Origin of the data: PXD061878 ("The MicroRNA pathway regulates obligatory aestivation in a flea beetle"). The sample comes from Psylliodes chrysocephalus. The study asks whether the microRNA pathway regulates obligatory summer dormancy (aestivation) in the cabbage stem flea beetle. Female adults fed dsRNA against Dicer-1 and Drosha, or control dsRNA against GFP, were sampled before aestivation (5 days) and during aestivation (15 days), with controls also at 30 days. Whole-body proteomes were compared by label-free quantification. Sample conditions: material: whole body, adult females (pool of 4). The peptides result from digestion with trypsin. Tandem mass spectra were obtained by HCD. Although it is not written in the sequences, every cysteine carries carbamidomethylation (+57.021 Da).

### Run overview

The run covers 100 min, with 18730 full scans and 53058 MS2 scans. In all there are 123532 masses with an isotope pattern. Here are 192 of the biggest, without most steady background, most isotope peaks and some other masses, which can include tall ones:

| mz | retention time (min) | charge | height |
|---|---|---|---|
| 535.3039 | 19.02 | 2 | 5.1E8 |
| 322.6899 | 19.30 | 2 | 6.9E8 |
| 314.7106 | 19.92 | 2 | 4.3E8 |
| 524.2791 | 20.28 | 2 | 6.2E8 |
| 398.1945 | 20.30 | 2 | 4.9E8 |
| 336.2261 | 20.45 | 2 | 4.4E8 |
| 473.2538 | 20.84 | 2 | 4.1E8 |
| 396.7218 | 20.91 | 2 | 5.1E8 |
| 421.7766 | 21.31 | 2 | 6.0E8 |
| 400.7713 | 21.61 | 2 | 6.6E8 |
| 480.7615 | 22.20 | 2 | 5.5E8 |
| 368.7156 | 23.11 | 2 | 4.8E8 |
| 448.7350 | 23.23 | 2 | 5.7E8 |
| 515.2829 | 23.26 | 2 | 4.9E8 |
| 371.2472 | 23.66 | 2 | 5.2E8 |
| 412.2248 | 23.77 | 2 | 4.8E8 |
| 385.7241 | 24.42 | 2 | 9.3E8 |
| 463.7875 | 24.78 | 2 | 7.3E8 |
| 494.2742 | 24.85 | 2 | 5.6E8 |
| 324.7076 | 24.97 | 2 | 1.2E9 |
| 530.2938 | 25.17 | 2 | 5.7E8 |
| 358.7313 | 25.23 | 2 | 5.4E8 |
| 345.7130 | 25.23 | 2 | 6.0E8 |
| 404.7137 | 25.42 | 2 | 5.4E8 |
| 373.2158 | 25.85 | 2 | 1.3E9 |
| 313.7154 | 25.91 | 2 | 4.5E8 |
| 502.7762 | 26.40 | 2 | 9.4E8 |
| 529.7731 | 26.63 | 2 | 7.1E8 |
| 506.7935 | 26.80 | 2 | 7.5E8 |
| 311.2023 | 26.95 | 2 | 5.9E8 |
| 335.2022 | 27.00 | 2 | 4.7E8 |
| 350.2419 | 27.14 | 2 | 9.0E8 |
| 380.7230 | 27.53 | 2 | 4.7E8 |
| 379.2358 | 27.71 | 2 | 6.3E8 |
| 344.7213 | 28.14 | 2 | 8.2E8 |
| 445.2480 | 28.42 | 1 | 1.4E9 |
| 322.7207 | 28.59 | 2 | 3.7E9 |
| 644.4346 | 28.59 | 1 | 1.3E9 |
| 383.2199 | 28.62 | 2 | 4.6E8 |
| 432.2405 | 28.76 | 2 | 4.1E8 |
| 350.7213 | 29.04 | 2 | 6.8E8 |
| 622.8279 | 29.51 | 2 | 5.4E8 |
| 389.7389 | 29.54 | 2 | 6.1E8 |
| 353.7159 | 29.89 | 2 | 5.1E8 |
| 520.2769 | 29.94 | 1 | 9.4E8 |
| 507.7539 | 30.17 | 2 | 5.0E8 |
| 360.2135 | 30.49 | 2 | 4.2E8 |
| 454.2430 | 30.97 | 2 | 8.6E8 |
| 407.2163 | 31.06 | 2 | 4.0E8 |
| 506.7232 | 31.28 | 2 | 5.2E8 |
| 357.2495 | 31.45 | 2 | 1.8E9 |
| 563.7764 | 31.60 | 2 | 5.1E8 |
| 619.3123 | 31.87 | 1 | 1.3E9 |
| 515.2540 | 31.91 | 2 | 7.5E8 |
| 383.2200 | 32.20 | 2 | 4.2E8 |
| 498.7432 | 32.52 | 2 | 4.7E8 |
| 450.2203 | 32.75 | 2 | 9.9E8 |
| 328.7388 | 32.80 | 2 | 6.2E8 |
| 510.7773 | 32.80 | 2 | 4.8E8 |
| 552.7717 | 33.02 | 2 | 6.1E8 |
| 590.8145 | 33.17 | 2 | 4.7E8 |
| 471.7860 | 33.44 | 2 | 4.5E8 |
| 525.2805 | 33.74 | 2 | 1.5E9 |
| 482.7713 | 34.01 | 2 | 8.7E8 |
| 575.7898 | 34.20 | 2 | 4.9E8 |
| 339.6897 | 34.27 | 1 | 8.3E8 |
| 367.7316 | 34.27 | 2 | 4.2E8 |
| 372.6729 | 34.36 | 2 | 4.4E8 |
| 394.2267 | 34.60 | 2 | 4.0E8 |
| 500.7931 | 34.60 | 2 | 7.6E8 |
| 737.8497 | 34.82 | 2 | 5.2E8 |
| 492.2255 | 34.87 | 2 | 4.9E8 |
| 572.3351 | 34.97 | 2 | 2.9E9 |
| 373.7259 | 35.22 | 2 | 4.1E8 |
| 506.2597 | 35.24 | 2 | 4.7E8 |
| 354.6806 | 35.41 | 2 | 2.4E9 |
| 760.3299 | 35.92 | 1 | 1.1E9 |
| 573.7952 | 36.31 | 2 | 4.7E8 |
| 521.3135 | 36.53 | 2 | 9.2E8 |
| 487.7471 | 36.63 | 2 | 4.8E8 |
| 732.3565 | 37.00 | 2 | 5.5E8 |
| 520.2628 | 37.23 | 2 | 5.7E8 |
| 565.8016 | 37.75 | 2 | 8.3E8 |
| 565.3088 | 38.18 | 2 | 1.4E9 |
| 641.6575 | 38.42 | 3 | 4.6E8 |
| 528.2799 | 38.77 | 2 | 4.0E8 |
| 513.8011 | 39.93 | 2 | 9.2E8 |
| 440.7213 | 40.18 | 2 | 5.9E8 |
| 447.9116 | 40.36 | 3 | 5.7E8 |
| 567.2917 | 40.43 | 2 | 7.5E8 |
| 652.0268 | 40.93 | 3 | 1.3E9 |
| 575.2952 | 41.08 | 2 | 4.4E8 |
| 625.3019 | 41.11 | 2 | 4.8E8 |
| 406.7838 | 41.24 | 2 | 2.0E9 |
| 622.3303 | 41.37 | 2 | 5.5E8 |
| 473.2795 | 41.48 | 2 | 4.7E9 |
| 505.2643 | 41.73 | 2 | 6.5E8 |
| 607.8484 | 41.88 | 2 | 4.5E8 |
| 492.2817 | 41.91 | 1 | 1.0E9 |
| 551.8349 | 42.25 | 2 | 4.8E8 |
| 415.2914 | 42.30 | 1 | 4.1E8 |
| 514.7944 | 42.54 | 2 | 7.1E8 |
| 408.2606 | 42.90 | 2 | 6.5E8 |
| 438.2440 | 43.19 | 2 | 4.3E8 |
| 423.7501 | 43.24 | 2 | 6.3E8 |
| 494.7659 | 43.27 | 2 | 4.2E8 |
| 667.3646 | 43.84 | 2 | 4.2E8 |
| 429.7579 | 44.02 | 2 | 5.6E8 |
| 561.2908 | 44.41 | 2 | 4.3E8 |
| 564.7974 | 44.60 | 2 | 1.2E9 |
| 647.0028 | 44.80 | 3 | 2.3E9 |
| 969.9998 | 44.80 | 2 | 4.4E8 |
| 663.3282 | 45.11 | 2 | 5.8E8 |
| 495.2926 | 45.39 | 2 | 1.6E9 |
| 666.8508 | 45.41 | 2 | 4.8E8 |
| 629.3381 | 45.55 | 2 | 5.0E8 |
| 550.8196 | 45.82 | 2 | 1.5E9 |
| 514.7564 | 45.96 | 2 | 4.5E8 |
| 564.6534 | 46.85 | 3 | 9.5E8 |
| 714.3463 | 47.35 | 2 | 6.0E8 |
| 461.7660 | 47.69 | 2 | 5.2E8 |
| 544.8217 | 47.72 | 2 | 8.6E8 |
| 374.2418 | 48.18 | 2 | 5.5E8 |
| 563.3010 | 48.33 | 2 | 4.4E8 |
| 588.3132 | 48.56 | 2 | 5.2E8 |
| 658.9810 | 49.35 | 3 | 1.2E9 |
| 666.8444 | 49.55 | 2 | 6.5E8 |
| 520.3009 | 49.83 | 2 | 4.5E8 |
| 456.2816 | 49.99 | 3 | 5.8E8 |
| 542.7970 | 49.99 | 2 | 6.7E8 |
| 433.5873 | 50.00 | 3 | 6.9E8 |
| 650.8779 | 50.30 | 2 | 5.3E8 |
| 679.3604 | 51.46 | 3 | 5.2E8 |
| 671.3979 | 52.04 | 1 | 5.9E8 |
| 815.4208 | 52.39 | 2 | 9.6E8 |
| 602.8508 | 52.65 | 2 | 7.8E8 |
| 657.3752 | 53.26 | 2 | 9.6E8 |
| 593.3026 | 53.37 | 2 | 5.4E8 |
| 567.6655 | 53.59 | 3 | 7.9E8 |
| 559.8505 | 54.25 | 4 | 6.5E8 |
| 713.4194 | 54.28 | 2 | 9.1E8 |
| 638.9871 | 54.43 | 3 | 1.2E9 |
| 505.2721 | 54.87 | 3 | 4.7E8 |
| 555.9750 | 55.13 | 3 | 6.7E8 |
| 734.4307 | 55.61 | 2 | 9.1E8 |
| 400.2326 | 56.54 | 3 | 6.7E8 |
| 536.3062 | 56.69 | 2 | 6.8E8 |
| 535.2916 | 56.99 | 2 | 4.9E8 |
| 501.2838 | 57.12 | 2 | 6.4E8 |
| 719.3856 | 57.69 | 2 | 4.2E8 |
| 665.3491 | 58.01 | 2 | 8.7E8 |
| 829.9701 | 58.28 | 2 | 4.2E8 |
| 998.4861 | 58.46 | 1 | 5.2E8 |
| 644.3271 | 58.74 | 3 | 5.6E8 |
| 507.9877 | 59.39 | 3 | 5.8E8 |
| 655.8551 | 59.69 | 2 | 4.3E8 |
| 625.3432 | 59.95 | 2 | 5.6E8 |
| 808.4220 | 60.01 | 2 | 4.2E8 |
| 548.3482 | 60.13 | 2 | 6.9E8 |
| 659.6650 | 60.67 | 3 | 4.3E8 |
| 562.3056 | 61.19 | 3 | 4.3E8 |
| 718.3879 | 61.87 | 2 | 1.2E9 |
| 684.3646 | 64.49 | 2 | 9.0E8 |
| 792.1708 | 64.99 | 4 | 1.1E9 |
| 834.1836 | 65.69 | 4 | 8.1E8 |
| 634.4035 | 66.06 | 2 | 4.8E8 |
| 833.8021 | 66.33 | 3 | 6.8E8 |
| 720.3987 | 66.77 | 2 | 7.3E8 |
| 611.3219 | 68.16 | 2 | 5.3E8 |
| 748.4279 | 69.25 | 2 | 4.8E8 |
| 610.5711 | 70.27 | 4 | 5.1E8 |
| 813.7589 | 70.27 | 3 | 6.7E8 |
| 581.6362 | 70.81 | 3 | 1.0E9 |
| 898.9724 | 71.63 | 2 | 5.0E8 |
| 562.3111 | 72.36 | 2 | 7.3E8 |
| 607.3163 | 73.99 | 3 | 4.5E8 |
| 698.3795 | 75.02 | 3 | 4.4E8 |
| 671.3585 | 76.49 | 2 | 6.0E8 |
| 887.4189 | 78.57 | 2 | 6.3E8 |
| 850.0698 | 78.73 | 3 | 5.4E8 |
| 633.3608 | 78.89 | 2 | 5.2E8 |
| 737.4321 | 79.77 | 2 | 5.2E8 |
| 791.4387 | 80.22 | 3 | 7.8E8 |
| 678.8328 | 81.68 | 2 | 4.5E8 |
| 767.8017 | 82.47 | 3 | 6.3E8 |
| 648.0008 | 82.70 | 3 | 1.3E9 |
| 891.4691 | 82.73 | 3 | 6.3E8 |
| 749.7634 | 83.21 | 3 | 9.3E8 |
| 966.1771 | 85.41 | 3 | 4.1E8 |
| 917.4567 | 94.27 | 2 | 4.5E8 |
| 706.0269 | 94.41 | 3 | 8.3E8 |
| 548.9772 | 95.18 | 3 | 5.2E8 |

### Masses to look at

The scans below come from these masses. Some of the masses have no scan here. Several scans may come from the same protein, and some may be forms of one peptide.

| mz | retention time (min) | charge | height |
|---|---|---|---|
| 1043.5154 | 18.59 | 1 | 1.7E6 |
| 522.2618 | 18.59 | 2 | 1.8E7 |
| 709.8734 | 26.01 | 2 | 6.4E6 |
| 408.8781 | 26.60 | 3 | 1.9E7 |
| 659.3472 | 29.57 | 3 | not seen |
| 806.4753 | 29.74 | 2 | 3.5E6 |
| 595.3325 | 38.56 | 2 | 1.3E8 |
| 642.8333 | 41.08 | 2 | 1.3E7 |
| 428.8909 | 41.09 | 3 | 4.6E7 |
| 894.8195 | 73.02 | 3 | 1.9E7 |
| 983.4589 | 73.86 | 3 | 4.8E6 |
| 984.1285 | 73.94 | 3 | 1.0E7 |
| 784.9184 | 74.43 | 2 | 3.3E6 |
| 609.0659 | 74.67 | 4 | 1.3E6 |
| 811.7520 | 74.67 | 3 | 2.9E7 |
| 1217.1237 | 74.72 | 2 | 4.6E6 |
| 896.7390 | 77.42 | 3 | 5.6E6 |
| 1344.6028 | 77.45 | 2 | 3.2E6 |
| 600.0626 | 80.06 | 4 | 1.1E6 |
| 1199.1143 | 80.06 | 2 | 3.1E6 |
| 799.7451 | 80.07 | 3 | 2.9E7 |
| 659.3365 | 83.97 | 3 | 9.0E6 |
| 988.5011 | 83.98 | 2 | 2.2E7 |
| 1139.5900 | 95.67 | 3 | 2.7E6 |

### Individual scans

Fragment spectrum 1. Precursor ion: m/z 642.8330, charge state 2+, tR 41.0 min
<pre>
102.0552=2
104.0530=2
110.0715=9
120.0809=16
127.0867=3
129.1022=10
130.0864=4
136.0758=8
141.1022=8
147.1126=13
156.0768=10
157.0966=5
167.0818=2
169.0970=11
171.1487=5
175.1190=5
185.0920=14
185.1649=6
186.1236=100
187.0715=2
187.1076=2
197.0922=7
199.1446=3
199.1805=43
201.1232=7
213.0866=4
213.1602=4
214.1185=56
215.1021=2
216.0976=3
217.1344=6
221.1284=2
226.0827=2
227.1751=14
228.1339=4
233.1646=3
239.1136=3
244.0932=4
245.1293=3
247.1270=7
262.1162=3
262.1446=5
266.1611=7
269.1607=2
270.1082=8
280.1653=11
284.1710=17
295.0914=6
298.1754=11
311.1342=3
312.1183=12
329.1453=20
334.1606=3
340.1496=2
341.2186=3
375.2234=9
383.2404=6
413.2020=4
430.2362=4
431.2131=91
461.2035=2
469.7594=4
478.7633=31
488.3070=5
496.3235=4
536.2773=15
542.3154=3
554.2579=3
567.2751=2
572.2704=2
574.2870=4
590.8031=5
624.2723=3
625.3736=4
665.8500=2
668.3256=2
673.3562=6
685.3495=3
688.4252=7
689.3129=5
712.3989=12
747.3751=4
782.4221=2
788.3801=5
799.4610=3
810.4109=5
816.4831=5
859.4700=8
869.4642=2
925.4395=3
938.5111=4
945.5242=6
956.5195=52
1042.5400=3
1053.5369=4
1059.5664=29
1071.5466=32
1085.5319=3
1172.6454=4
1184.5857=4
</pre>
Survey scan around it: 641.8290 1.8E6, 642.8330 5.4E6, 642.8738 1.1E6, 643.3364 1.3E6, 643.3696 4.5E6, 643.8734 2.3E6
Putative IDs: {"NVDPFSELVHK": 0.99}
Peak identities:
y(1) 147.11
y(2) 284.17
y(3) 383.24
y(4) 496.32
y(6) 712.40
y(7) 859.47
y(7)++ 430.24
y(8) 956.52
y(8)++ 478.76
y(9) 1071.55
y(9)++ 536.28
b(2) 214.12
b(3) 329.15
y(1)-H2O 129.10
y(1)-NH3 130.09
y(2)-H2O 266.16
y(8)-H2O 938.51
y(8)-H2O++ 469.76
y(9)-H2O 1053.54
b(2)-NH3 197.09
b(3)-H2O 311.13
b(3)-NH3 312.12
a(2) 186.12
int(DP-CO) 185.09
int(LV-CO) 185.16
int(VD-CO) 187.11
int(DP) 213.09
int(LV) 213.16
int(VD) 215.10
int(PF-CO) 217.13
int(PF) 245.13
int(PFSE) 461.20
int(PFSEL) 574.29
int(PFSELV) 673.36
Imm-E 102.06
Imm-H 110.07
Imm-F 120.08
Likely interfering peptide: IINEQSLILDK (2+, m/z 643.37): b(2) 227.18, b(3) 341.22, y(3) 375.22, y(4) 488.31, b(6) 685.35, y(6) 688.43, y(7) 816.48, y(8) 945.52, y(9) 1059.57, y(10) 1172.65

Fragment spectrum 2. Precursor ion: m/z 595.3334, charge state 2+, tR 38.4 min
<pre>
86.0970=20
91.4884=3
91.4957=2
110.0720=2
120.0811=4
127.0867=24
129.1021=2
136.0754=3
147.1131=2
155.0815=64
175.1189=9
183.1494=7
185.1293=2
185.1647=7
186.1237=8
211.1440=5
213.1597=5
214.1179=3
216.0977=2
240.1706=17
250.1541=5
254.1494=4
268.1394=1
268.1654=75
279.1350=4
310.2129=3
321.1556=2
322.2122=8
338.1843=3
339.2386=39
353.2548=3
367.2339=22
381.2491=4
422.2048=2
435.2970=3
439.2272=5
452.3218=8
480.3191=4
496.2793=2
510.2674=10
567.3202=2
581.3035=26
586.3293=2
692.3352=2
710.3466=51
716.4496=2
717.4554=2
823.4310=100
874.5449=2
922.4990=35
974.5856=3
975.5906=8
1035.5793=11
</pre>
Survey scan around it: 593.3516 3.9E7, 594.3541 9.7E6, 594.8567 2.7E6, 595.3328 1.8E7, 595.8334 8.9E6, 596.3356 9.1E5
Putative IDs: {"GPLVIEAATYR": 0.99}
Peak identities:
y(1) 175.12
y(2) 338.18
y(3) 439.23
y(4) 510.27
y(5) 581.30
y(6) 710.35
y(7) 823.43
y(8) 922.50
y(9) 1035.58
b(2) 155.08
b(3) 268.17
b(4) 367.23
b(5) 480.32
y(2)-NH3 321.16
y(3)-NH3 422.20
y(6)-H2O 692.34
b(3)-H2O 250.15
a(2) 127.09
a(3) 240.17
a(4) 339.24
a(5) 452.32
precursor-H2O++ 586.33
int(PL-CO) 183.15
int(LV-CO) 185.16
int(PL) 211.14
int(LV) 213.16
int(PLV) 310.21
Imm-L/I 86.10
Imm-Y 136.08

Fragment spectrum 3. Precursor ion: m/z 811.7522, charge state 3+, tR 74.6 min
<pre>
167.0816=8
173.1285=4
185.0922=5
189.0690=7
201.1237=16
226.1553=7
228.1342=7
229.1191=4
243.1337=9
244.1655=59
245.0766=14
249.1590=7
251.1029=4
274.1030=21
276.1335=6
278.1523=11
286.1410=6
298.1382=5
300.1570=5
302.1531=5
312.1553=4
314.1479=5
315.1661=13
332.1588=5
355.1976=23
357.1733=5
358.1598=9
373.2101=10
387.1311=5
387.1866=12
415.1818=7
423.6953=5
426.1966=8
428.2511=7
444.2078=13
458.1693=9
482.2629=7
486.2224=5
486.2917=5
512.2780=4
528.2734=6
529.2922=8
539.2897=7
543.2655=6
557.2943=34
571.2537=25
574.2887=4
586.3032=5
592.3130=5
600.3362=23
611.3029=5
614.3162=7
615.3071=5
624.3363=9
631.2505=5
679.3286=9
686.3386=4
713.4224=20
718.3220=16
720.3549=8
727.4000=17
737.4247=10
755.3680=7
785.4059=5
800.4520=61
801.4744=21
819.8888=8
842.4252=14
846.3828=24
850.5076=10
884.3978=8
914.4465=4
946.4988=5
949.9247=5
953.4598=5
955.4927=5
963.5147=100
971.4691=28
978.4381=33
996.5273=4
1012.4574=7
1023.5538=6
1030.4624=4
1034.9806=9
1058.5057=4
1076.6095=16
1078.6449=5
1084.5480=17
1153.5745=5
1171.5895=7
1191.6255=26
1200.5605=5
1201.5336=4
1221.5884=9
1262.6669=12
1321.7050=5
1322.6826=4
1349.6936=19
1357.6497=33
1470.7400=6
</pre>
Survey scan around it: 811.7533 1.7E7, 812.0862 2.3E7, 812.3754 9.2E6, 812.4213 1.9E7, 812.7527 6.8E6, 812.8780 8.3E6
Putative IDs: {"ADKEIGLDELSADIYSLNLEPK": 0.99}
Peak identities:
y(2) 244.17
y(3) 373.21
y(4) 486.29
y(5) 600.34
y(6) 713.42
y(7) 800.45
y(8) 963.51
y(8)++ 482.26
y(9) 1076.61
y(10) 1191.63
y(11) 1262.67
y(12) 1349.69
b(3) 315.17
b(4) 444.21
b(5) 557.29
b(6) 614.32
b(7) 727.40
b(8) 842.43
b(9) 971.47
b(10) 1084.55
b(11) 1171.59
b(11)++ 586.30
b(13) 1357.65
b(13)++ 679.33
b(14) 1470.74
y(2)-H2O 226.16
y(3)-H2O 355.20
y(8)-NH3 946.50
b(3)-NH3 298.14
b(4)-H2O 426.20
b(5)-H2O 539.29
b(9)-H2O 953.46
b(11)-H2O 1153.57
int(LS-CO) 173.13
int(LS) 201.12
int(LN) 228.13
int(LD) 229.12
int(EI) 243.13
int(DE) 245.08
int(YS) 251.10
int(SAD) 274.10
int(GLD) 286.14
int(EIG) 300.16
int(LDE) 358.16
int(LSAD) 387.19
int(GLDE) 415.18
int(KEIG) 428.25

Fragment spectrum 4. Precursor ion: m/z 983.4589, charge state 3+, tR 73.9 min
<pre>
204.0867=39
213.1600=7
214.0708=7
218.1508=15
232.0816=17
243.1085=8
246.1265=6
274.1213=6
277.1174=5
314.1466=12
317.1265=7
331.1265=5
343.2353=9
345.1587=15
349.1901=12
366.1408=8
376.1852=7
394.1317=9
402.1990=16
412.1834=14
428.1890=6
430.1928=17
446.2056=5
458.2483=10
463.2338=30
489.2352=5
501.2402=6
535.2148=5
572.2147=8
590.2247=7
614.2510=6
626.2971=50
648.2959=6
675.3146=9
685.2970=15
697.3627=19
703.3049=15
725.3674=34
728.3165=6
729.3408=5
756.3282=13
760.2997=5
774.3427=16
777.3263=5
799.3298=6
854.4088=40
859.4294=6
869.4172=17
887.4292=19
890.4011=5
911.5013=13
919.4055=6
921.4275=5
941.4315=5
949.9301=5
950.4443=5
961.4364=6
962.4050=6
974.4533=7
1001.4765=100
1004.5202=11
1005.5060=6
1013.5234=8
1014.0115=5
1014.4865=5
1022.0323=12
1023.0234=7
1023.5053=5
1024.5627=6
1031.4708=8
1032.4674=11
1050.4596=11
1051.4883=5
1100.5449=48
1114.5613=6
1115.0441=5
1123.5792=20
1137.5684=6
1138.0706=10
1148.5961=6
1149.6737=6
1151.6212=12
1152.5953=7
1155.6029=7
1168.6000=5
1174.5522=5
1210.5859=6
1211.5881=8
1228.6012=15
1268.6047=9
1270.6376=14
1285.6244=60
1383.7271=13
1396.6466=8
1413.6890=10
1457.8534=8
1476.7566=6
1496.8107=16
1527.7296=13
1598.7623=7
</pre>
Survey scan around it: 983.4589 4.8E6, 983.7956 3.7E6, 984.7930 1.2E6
Putative IDs: {"GTDGVCIALYGDGAANQGQVFEVYNMAK": 0.99}
Peak identities:
y(2) 218.15
y(3) 349.19
y(4) 463.23
y(5) 626.30
y(6) 725.37
y(7) 854.41
y(8) 1001.48
y(8)++ 501.24
y(9) 1100.54
y(10) 1228.60
y(11) 1285.62
y(12) 1413.69
y(13) 1527.73
y(14) 1598.76
y(17)++ 921.43
y(18)++ 949.93
y(19)++ 1031.47
b(4) 331.13
b(5) 430.19
b(6) 590.22
b(7) 703.30
b(8) 774.34
b(9) 887.43
y(4)-NH3 446.21
y(10)-H2O 1210.59
y(10)-NH3 1211.59
y(11)-NH3 1268.60
y(12)-NH3 1396.65
y(18)-NH3++ 941.43
b(5)-H2O 412.18
b(6)-H2O 572.21
b(7)-H2O 685.30
b(8)-H2O 756.33
b(9)-H2O 869.42
a(5) 402.20
a(7) 675.31
a(9) 859.43
int(NQ) 243.11
int(CI-CO) 246.13
int(CI) 274.12
int(FE) 277.12
int(ANQ) 314.15
int(GVC) 317.13
int(CIA) 345.16
int(VFE) 376.19
int(NQGQ) 428.19

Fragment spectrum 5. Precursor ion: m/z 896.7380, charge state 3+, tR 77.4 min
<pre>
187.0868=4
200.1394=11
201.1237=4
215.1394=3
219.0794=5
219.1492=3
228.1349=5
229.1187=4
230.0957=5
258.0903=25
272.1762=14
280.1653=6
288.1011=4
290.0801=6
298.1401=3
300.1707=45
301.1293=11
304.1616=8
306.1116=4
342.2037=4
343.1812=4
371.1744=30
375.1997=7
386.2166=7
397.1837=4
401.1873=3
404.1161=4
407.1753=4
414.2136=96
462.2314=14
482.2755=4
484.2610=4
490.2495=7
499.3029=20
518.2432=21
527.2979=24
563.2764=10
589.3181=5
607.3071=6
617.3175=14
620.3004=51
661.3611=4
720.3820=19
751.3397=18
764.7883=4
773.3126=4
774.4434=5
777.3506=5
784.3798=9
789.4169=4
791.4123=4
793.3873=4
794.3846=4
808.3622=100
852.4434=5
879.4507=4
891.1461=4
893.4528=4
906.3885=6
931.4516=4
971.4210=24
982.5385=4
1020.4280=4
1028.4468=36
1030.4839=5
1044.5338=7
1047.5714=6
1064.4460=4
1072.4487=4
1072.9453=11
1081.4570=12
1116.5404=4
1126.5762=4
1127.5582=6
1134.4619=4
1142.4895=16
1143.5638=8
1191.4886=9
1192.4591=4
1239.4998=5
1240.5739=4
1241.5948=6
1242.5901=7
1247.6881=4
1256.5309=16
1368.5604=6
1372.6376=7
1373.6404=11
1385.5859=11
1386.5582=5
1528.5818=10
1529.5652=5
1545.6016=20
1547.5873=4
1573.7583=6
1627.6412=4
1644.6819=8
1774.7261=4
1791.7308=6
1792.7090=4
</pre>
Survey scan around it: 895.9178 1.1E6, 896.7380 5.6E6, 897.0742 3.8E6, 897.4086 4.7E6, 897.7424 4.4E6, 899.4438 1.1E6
Putative IDs: {"LWNIPCIFVCENNGYGMGTSAER": 0.99}
Peak identities:
y(2) 304.16
y(3) 375.20
y(4) 462.23
y(5) 563.28
y(6) 620.30
y(7) 751.34
y(8) 808.36
y(9) 971.42
y(10) 1028.45
y(11) 1142.49
y(12) 1256.53
y(13) 1385.59
y(14) 1545.60
y(14)++ 773.31
y(15) 1644.68
y(16) 1791.73
y(19)++ 1081.46
b(2) 300.17
b(3) 414.21
b(4) 527.30
b(6) 784.38
b(8) 1044.53
y(12)-NH3 1239.50
y(13)-NH3 1368.56
y(14)-NH3 1528.58
y(14)-NH3++ 764.79
y(15)-NH3 1627.64
y(16)-NH3 1774.73
y(19)-H2O++ 1072.45
y(19)-NH3++ 1072.95
b(3)-NH3 397.18
b(7)-H2O 879.45
b(9)-NH3 1126.58
a(2) 272.18
a(3) 386.22
a(4) 499.30
int(NI-CO) 200.14
int(NI) 228.13
int(PC-CO) 230.10
int(PC) 258.09
int(CE) 290.08
int(WN) 301.13
int(IPC) 371.17
int(FVC) 407.18
int(IPCI) 484.26
int(PCIF) 518.24

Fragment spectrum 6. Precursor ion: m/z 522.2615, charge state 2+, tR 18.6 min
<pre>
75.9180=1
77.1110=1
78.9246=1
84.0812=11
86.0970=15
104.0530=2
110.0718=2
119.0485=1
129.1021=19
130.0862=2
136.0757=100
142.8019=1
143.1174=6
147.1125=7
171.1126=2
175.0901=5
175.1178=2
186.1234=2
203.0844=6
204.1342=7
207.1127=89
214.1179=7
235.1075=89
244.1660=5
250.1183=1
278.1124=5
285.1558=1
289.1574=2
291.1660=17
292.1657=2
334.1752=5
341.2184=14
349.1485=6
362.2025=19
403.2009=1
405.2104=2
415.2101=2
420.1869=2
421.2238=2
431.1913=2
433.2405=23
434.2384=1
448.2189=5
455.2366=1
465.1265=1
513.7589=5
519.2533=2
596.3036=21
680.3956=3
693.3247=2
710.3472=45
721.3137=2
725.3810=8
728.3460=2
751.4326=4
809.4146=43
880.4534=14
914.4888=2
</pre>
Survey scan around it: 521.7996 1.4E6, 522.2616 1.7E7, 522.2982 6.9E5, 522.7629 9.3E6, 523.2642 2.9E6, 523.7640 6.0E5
Putative IDs: {"YAVNYAASGK": 0.99}
Peak identities:
y(1) 147.11
y(2) 204.13
y(3) 291.17
y(4) 362.20
y(5) 433.24
y(6) 596.30
y(7) 710.35
y(8) 809.41
y(8)++ 405.21
y(9) 880.45
b(2) 235.11
b(3) 334.18
b(4) 448.22
y(1)-H2O 129.10
y(1)-NH3 130.09
y(2)-H2O 186.12
y(7)-NH3 693.32
b(4)-NH3 431.19
a(2) 207.11
int(AV-CO) 143.12
int(AV) 171.11
int(VN) 214.12
int(NY-CO) 250.12
int(NY) 278.11
int(AVN) 285.16
int(NYA) 349.15
int(NYAA) 420.19
Imm-K-NH3 84.08
Imm-Y 136.08

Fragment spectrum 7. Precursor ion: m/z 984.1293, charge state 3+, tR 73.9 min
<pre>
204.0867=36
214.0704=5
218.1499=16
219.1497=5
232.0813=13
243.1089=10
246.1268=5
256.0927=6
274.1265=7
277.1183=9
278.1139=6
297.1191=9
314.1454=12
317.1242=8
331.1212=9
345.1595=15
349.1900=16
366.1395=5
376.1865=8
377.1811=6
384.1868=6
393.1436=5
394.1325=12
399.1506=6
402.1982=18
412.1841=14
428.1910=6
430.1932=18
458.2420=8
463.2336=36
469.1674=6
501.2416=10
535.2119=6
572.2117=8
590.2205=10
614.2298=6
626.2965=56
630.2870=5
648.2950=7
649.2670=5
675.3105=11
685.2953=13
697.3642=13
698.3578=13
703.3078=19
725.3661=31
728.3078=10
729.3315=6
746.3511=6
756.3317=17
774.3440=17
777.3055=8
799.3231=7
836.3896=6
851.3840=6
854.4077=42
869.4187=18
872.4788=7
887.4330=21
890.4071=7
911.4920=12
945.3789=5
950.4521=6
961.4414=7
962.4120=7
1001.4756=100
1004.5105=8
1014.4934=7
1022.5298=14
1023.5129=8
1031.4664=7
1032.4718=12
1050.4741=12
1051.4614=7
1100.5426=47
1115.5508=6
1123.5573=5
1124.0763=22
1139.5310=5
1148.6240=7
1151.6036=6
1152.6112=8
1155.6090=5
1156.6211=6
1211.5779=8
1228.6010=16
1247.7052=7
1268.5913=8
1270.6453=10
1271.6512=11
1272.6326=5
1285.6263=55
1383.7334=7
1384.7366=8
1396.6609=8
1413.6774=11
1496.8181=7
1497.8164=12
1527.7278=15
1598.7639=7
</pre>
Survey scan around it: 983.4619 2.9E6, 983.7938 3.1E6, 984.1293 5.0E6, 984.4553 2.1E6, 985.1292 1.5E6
Putative IDs: {"GTDGVCIALYGDGAANQGQVFEVYNMAK picked at isotope +2": 0.99}
Peak identities:
y(2) 218.15
y(3) 349.19
y(4) 463.23
y(5) 626.30
y(6) 725.37
y(7) 854.41
y(8) 1001.48
y(8)++ 501.24
y(9) 1100.54
y(10) 1228.60
y(11) 1285.63
y(12) 1413.68
y(13) 1527.73
y(14) 1598.76
y(19)++ 1031.47
b(4) 331.12
b(5) 430.19
b(6) 590.22
b(7) 703.31
b(8) 774.34
b(9) 887.43
y(7)-H2O 836.39
y(10)-NH3 1211.58
y(11)-NH3 1268.59
y(12)-NH3 1396.66
b(3)-H2O 256.09
b(5)-H2O 412.18
b(6)-H2O 572.21
b(7)-H2O 685.30
b(8)-H2O 756.33
b(9)-H2O 869.42
a(5) 402.20
a(7) 675.31
a(8) 746.35
int(NQ) 243.11
int(FE) 277.12
int(YN) 278.11
int(ANQ) 314.15
int(CIA) 345.16
int(VFE) 376.19
int(VYN) 377.18
int(YGDG) 393.14
int(NQGQ) 428.19
int(CIAL) 458.24

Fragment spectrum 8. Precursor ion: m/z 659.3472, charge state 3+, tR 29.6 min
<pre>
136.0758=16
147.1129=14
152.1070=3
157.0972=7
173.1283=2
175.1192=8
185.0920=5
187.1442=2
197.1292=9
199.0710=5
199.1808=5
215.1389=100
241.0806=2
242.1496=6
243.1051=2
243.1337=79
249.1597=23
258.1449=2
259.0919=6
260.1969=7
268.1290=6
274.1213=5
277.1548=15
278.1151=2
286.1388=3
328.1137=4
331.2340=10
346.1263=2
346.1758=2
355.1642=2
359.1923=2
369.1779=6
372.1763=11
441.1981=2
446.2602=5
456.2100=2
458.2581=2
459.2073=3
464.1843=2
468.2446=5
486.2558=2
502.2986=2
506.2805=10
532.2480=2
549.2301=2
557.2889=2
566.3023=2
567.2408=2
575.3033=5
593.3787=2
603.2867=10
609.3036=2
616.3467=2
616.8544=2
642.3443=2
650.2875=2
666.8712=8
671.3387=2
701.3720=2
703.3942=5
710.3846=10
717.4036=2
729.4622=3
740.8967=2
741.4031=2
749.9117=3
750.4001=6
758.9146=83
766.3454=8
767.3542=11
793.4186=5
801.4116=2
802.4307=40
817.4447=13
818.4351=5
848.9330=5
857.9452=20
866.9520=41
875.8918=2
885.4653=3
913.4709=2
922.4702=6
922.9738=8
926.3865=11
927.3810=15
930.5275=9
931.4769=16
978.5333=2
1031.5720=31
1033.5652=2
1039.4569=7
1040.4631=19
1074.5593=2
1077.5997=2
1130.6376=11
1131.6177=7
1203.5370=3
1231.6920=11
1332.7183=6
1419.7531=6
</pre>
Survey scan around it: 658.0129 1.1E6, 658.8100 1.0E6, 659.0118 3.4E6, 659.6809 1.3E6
Putative IDs: {"LEESPSTTVTLNKEDALK picked at isotope +1": 0.99}
Peak identities:
y(1) 147.11
y(2) 260.20
y(3) 331.23
y(4) 446.26
y(5) 575.30
y(6) 703.39
y(7) 817.44
y(8) 930.53
y(9) 1031.57
y(10) 1130.64
y(11) 1231.69
y(11)++ 616.35
y(12)++ 666.87
y(13)++ 710.38
y(14)++ 758.91
y(15)++ 802.43
y(16)++ 866.95
y(17)++ 931.48
b(2) 243.13
b(3) 372.18
b(4) 459.21
y(5)-H2O 557.29
y(14)-H2O++ 749.91
y(14)-NH3++ 750.40
y(15)-H2O++ 793.42
y(16)-H2O++ 857.95
y(17)-H2O++ 922.47
b(4)-H2O 441.20
a(2) 215.14
int(SP-CO) 157.10
int(SP) 185.09
int(EE-H2O) 241.08
int(KE) 258.14
int(EE) 259.09
int(PST-H2O) 268.13
int(PST) 286.14
int(EES-H2O) 328.11
int(EES) 346.13
int(PSTTV) 486.26
y(17)-H2O++ iso1 922.97

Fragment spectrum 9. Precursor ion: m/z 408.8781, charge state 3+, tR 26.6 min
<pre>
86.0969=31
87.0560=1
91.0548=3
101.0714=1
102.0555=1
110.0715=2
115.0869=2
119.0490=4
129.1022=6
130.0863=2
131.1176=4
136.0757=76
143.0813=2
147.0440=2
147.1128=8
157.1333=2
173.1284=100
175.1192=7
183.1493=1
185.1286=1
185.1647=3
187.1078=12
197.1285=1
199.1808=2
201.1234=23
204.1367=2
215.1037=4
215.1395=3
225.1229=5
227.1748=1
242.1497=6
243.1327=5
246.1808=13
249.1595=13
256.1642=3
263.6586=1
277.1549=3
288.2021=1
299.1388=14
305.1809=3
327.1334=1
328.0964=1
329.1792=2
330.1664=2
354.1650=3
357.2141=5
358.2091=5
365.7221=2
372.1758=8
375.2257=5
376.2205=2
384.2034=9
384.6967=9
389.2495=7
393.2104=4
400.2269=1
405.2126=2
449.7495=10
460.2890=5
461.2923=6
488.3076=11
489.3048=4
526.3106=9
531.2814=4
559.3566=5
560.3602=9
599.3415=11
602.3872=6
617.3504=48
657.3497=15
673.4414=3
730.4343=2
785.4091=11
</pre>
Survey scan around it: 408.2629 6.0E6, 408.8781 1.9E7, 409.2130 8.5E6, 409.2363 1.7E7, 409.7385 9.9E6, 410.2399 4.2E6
Putative IDs: {"YYIQMHTIR": 0.99}
Peak identities:
y(1) 175.12
y(2) 288.20
y(3) 389.25
y(4) 526.31
y(4)++ 263.66
y(5) 657.35
y(5)++ 329.18
y(6) 785.41
y(6)++ 393.21
y(7)++ 449.75
y(8)++ 531.28
b(2) 327.13
y(6)-H2O++ 384.20
y(6)-NH3++ 384.70
a(2) 299.14
int(YIQ) 405.21
Imm-L/I 86.10
Imm-Q 101.07
Imm-H 110.07
Imm-Y 136.08

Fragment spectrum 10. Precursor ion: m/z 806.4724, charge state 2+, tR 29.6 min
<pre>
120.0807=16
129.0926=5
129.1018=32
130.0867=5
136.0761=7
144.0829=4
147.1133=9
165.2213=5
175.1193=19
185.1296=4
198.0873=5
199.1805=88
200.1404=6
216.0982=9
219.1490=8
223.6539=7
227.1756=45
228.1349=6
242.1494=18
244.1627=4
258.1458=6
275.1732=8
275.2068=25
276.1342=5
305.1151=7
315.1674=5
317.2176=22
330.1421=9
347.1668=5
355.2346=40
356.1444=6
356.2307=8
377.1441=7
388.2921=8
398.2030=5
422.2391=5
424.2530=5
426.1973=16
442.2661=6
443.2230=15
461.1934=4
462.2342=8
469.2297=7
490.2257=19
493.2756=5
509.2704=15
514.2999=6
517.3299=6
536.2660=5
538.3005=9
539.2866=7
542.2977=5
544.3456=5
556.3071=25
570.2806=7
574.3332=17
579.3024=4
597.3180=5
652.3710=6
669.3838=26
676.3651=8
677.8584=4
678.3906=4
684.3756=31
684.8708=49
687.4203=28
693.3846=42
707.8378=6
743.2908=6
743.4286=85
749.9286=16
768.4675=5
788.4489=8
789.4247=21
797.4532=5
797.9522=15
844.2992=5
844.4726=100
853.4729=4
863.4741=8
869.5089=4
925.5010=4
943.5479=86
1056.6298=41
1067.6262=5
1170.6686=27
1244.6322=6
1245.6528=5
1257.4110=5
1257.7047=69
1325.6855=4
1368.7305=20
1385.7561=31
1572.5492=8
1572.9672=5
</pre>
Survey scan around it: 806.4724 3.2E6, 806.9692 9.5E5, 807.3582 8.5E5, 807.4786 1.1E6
Putative IDs: {"IIQSNLVTPEEIKK": 0.99}
Peak identities:
y(1) 147.11
y(2) 275.21
y(3) 388.29
y(4) 517.33
y(6) 743.43
y(7) 844.47
y(8) 943.55
y(9) 1056.63
y(10) 1170.67
y(11) 1257.70
y(12) 1385.76
y(12)++ 693.38
y(13)++ 749.93
b(2) 227.18
b(3) 355.23
b(4) 442.27
b(5) 556.31
b(6) 669.38
b(7) 768.47
b(8) 869.51
y(1)-H2O 129.10
y(1)-NH3 130.09
y(12)-NH3 1368.73
y(12)-H2O++ 684.38
y(12)-NH3++ 684.87
b(4)-H2O 424.25
b(5)-H2O 538.30
b(5)-NH3 539.29
b(6)-NH3 652.37
a(2) 199.18
precursor-H2O++ 797.45
precursor-NH3++ 797.95
int(QS-H2O) 198.09
int(NL-CO) 200.14
int(QS) 216.10
int(NL) 228.13
int(IQ) 242.15
int(SNL) 315.17
int(QSN) 330.14
int(PEE) 356.14
int(IQSN) 443.22
int(PEEI) 469.23

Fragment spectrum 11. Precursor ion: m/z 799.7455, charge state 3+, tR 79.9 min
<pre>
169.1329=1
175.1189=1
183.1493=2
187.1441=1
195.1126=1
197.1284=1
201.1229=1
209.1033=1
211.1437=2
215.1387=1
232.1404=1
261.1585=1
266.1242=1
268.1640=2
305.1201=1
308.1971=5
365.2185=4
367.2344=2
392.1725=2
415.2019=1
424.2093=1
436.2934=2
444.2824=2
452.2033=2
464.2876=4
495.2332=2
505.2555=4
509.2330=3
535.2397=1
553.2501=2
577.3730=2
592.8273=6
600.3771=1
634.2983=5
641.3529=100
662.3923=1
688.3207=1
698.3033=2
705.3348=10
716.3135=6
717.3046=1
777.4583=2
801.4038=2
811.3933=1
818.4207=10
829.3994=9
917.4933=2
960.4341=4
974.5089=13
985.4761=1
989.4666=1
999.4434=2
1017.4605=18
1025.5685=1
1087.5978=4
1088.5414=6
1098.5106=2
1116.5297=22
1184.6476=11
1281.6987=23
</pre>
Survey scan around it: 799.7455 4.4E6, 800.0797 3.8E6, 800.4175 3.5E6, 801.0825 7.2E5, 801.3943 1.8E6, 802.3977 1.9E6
Putative IDs: {"AHGWTYLMGVPPIGVLAELCGR": 0.99}
Peak identities:
y(1) 175.12
y(2) 232.14
y(3) 392.17
y(4) 505.26
y(5) 634.30
y(6) 705.33
y(7) 818.42
y(8) 917.49
y(9) 974.51
y(10) 1087.60
y(11) 1184.65
y(11)++ 592.83
y(12) 1281.70
y(12)++ 641.35
b(2) 209.10
b(3) 266.12
b(4) 452.20
b(5) 553.25
b(6) 716.31
b(7) 829.40
b(7)++ 415.20
b(8) 960.43
b(9) 1017.46
b(9)++ 509.23
b(10) 1116.53
b(5)-H2O 535.24
b(6)-H2O 698.30
b(7)-H2O 811.39
b(9)-H2O 999.44
b(10)-H2O 1098.51
a(4) 424.21
a(6) 688.32
a(7) 801.40
a(9) 989.47
a(10) 1088.54
int(VP-CO) 169.13
int(PI-CO) 183.15
int(PP) 195.11
int(VP) 197.13
int(PI) 211.14
int(PIG) 268.16
int(PPI) 308.20
int(PPIG) 365.22
int(PIGV) 367.23
int(PPIGV) 464.29
int(PPIGVL) 577.37

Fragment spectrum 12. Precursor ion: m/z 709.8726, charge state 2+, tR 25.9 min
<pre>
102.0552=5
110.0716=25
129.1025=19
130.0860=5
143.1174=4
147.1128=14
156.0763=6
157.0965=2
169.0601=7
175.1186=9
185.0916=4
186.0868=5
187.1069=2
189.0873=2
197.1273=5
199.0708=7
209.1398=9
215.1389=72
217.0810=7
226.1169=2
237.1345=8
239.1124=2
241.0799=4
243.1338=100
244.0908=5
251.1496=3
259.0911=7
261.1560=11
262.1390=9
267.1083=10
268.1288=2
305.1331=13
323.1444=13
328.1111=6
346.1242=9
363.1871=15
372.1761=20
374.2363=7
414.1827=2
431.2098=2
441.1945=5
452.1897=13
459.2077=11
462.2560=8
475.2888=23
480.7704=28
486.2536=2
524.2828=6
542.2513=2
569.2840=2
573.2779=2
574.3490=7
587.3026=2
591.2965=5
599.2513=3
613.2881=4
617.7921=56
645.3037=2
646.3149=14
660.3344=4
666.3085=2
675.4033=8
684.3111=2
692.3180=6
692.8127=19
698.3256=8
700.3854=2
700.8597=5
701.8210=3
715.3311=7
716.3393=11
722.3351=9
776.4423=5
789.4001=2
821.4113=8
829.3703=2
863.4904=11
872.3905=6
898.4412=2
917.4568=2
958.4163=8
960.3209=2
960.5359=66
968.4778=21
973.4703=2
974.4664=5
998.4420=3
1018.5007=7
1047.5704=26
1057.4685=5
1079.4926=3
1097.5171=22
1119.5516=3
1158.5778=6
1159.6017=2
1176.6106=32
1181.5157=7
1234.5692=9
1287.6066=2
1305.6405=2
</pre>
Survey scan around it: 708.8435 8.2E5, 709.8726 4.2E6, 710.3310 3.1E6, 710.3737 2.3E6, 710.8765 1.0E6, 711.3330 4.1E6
Putative IDs: {"LEESPSTTVTLNK": 0.99}
Peak identities:
y(1) 147.11
y(2) 261.16
y(3) 374.24
y(4) 475.29
y(5) 574.35
y(6) 675.40
y(7) 776.44
y(8) 863.49
y(9) 960.54
y(9)++ 480.77
y(10) 1047.57
y(10)++ 524.28
y(11) 1176.61
y(12) 1305.64
b(2) 243.13
b(3) 372.18
b(4) 459.21
b(11) 1158.58
y(1)-H2O 129.10
y(1)-NH3 130.09
y(11)-NH3 1159.60
b(4)-H2O 441.19
a(2) 215.14
a(4) 431.21
precursor-H2O++ 700.86
int(SP-CO) 157.10
int(SP) 185.09
int(ST) 189.09
int(ES-H2O) 199.07
int(ES) 217.08
int(EE-H2O) 241.08
int(EE) 259.09
int(EES-H2O) 328.11
int(EES) 346.12
int(PSTTV) 486.25
int(PSTTVT) 587.30
Imm-E 102.06

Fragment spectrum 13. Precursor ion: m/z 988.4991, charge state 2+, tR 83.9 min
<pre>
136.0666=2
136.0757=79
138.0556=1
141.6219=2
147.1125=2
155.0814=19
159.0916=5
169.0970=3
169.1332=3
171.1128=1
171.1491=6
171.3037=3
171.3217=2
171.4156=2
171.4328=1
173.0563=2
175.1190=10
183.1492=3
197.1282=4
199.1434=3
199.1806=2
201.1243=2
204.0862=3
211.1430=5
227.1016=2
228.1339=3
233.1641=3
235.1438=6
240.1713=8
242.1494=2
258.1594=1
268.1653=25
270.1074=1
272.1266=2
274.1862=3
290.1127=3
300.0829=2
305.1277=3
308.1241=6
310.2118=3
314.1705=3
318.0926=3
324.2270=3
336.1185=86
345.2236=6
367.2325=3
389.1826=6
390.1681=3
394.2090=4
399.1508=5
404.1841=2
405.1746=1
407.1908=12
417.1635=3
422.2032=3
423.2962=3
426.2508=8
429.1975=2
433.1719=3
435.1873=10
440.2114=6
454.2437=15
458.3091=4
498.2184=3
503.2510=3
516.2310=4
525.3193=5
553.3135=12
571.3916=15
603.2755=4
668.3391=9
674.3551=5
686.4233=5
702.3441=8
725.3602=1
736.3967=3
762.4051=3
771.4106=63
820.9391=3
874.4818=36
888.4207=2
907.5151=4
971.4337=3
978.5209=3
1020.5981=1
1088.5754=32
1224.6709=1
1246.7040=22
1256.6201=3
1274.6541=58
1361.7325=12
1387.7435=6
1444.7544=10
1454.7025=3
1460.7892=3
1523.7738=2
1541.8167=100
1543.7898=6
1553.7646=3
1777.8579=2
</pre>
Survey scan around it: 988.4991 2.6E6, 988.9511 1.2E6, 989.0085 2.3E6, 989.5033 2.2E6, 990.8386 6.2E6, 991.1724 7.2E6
Putative IDs: {"GDYVPGIWVDGMDILAVR": 0.99}
Peak identities:
y(1) 175.12
y(2) 274.19
y(3) 345.22
y(4) 458.31
y(5) 571.39
y(6) 686.42
y(8) 874.48
y(10) 1088.58
y(11) 1274.65
y(12) 1387.74
y(13) 1444.75
y(14) 1541.82
y(14)++ 771.41
y(15)++ 820.94
b(2) 173.06
b(3) 336.12
b(4) 435.19
b(7) 702.34
b(8) 888.42
y(14)-H2O++ 762.41
a(3) 308.12
a(4) 407.19
int(PG) 155.08
int(VP-CO) 169.13
int(GI) 171.11
int(VP) 197.13
int(PGI) 268.17
int(VPGI) 367.23
int(PGIW) 454.24
int(PGIWV) 553.31
int(PGIWVD) 668.34
Imm-Y 136.08
Imm-W 159.09

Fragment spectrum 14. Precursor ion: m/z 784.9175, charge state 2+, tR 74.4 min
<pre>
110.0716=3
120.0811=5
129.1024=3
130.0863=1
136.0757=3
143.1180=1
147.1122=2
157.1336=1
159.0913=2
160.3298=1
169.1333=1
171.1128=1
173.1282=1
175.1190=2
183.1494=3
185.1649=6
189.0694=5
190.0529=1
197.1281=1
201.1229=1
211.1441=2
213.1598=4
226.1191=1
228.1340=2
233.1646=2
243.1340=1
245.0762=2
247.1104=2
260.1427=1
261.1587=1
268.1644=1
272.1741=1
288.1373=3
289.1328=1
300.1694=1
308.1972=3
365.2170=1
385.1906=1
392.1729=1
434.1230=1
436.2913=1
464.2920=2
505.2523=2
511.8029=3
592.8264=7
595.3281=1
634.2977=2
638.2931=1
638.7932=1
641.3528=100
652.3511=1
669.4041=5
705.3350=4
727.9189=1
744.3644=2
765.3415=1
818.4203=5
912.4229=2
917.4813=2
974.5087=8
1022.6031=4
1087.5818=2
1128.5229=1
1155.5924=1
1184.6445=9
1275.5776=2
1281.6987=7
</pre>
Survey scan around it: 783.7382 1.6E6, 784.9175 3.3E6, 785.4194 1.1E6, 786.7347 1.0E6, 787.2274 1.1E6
Against scan 11, the neutral mass is about 828.39 Da lighter. Recurring here: that scan's y(6), y(7), y(8), y(9), y(11), y(11)++, y(12) and y(12)++. Shifted by that mass: scan 11's b(9) to 189.07 (b(2) here), b(10) to 288.14 (b(3) here).
Putative IDs: {"MGVPPIGVLAELCGR": 0.99}
Peak identities:
y(1) 175.12
y(3) 392.17
y(4) 505.25
y(5) 634.30
y(6) 705.34
y(7) 818.42
y(8) 917.48
y(9) 974.51
y(11) 1184.64
y(11)++ 592.83
y(12) 1281.70
y(12)++ 641.35
b(2) 189.07
b(3) 288.14
b(4) 385.19
b(6) 595.33
b(7) 652.35
a(3) 260.14
int(IG-CO) 143.12
int(VP-CO) 169.13
int(IG) 171.11
int(PI-CO) 183.15
int(VL-CO) 185.16
int(VP) 197.13
int(PI) 211.14
int(VL) 213.16
int(EL) 243.13
int(PIG) 268.16
int(PPI) 308.20
int(PPIG) 365.22

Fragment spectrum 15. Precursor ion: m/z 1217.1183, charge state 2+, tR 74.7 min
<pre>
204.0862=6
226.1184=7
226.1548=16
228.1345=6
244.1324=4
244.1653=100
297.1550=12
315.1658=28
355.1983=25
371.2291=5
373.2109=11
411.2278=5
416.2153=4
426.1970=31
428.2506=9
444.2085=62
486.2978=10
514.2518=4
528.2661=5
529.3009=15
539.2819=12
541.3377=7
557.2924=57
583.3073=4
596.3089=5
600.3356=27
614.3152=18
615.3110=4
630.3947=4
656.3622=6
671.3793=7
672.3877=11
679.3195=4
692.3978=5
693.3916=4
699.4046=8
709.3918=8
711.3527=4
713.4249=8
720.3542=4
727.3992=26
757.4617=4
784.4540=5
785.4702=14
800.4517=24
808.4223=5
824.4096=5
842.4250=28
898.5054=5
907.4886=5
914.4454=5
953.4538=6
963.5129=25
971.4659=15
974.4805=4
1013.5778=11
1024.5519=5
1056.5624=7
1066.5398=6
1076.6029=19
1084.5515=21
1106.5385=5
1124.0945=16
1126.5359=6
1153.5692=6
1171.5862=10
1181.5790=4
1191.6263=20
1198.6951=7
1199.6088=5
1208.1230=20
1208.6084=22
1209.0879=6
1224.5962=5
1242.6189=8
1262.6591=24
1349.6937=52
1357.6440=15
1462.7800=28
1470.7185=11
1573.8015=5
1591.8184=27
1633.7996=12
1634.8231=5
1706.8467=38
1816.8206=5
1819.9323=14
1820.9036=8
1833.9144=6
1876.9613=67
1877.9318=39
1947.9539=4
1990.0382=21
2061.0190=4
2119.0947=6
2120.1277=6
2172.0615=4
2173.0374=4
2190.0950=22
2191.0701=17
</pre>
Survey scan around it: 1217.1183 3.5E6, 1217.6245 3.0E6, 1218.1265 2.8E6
Same neutral mass as scan 3, at another charge and at about the same time. Shared peaks include that scan's y(5), y(6), y(7), y(8), y(9), y(10), y(11) and y(12).
Putative IDs: {"ADKEIGLDELSADIYSLNLEPK": 0.99}
Peak identities:
y(2) 244.17
y(3) 373.21
y(4) 486.30
y(5) 600.34
y(6) 713.42
y(7) 800.45
y(8) 963.51
y(9) 1076.60
y(10) 1191.63
y(11) 1262.66
y(12) 1349.69
y(13) 1462.78
y(14) 1591.82
y(15) 1706.85
y(16) 1819.93
y(17) 1876.96
y(18) 1990.04
y(19) 2119.09
y(20)++ 1124.09
b(3) 315.17
b(4) 444.21
b(5) 557.29
b(6) 614.32
b(7) 727.40
b(8) 842.43
b(9) 971.47
b(10) 1084.55
b(11) 1171.59
b(12) 1242.62
b(13) 1357.64
b(14) 1470.72
b(15) 1633.80
b(17) 1833.91
b(18) 1947.95
b(18)++ 974.48
b(19) 2061.02
b(20) 2190.10
y(2)-H2O 226.15
y(3)-H2O 355.20
y(5)-NH3 583.31
y(14)-H2O 1573.80
b(3)-H2O 297.16
b(4)-H2O 426.20
b(5)-H2O 539.28
b(6)-H2O 596.31
b(7)-H2O 709.39
b(8)-H2O 824.41
b(9)-H2O 953.45
b(10)-H2O 1066.54
b(11)-H2O 1153.57
b(20)-H2O 2172.06
b(20)-NH3 2173.04
a(4) 416.22
a(5) 529.30
a(7) 699.40
a(10) 1056.56
precursor-H2O++ 1208.12
precursor-NH3++ 1208.61
int(LN) 228.13
int(KEI) 371.23
int(KEIG) 428.25

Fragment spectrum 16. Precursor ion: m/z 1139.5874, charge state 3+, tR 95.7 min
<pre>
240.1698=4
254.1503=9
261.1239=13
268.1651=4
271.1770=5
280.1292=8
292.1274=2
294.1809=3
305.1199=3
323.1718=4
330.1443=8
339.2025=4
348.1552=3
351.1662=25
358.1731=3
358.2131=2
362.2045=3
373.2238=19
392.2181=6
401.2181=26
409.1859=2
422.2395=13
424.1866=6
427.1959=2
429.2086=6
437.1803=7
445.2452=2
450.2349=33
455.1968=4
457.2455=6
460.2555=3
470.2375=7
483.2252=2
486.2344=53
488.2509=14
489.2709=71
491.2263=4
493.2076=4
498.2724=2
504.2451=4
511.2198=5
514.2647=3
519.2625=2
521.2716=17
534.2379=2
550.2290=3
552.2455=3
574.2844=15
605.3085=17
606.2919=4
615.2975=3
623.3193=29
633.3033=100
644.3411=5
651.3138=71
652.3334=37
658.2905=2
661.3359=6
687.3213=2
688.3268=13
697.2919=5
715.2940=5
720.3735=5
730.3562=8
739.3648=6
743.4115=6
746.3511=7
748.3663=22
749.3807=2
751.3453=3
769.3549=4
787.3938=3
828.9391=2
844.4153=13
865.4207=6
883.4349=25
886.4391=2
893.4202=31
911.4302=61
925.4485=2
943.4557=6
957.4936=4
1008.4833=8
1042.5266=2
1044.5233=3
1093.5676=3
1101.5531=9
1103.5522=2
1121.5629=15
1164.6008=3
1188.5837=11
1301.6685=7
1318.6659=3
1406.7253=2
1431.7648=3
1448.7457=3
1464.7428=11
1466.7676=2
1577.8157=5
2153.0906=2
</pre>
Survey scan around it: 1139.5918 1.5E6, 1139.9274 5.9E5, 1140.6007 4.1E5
Putative IDs: unknown

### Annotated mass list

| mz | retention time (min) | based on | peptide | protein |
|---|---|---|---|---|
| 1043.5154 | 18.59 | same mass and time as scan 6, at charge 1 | YAVNYAASGK | Pyruvate dehydrogenase E1 component subunit alpha (A0A9P0CGI7) |
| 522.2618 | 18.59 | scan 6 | YAVNYAASGK | Pyruvate dehydrogenase E1 component subunit alpha (A0A9P0CGI7) |
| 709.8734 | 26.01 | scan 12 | LEESPSTTVTLNK | Pyruvate dehydrogenase E1 component subunit alpha (A0A9P0CGI7) |
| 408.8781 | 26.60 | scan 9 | YYIQMHTIR | Pyruvate dehydrogenase E1 component subunit alpha (A0A9P0CGI7) |
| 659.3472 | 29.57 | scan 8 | LEESPSTTVTLNKEDALK picked at isotope +1 | Pyruvate dehydrogenase E1 component subunit alpha (A0A9P0CGI7) |
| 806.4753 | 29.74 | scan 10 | IIQSNLVTPEEIKK | Pyruvate dehydrogenase E1 component subunit alpha (A0A9P0CGI7) |
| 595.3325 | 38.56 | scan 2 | GPLVIEAATYR | Pyruvate dehydrogenase E1 component subunit alpha (A0A9P0CGI7) |
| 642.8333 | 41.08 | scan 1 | NVDPFSELVHK | Pyruvate dehydrogenase E1 component subunit alpha (A0A9P0CGI7) |
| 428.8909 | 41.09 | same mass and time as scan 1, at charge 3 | NVDPFSELVHK | Pyruvate dehydrogenase E1 component subunit alpha (A0A9P0CGI7) |
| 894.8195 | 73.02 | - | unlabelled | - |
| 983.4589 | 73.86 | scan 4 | GTDGVCIALYGDGAANQGQVFEVYNMAK | Pyruvate dehydrogenase E1 component subunit alpha (A0A9P0CGI7) |
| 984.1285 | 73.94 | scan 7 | GTDGVCIALYGDGAANQGQVFEVYNMAK picked at isotope +2 | Pyruvate dehydrogenase E1 component subunit alpha (A0A9P0CGI7) |
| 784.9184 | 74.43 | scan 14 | MGVPPIGVLAELCGR | Pyruvate dehydrogenase E1 component subunit alpha (A0A9P0CGI7) |
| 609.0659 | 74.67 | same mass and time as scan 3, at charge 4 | ADKEIGLDELSADIYSLNLEPK | Pyruvate dehydrogenase E1 component subunit alpha (A0A9P0CGI7) |
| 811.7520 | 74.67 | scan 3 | ADKEIGLDELSADIYSLNLEPK | Pyruvate dehydrogenase E1 component subunit alpha (A0A9P0CGI7) |
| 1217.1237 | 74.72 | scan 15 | ADKEIGLDELSADIYSLNLEPK | Pyruvate dehydrogenase E1 component subunit alpha (A0A9P0CGI7) |
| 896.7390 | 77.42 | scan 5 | LWNIPCIFVCENNGYGMGTSAER | Pyruvate dehydrogenase E1 component subunit alpha (A0A9P0CGI7) |
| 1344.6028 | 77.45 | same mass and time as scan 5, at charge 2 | LWNIPCIFVCENNGYGMGTSAER | Pyruvate dehydrogenase E1 component subunit alpha (A0A9P0CGI7) |
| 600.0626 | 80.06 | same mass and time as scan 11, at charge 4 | AHGWTYLMGVPPIGVLAELCGR | Pyruvate dehydrogenase E1 component subunit alpha (A0A9P0CGI7) |
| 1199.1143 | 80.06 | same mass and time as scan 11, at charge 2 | AHGWTYLMGVPPIGVLAELCGR | Pyruvate dehydrogenase E1 component subunit alpha (A0A9P0CGI7) |
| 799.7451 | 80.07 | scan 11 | AHGWTYLMGVPPIGVLAELCGR | Pyruvate dehydrogenase E1 component subunit alpha (A0A9P0CGI7) |
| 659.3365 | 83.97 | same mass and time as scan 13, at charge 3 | GDYVPGIWVDGMDILAVR | Pyruvate dehydrogenase E1 component subunit alpha (A0A9P0CGI7) |
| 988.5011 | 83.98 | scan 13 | GDYVPGIWVDGMDILAVR | Pyruvate dehydrogenase E1 component subunit alpha (A0A9P0CGI7) |
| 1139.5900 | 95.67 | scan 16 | unlabelled | - |

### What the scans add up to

- Scans 1, 2, 3, 4, 5, 6, 7, 8, 9, 10, 11, 12, 13, 14 and 15: 13 peptides of Pyruvate dehydrogenase E1 component subunit alpha (PSYICH_LOCUS2013, A0A9P0CGI7). These scans cover residues 45-71, 119-140, 184-234, 245-262, 267-287, 323-336, 354-375 and 378-388 of its 396 residues.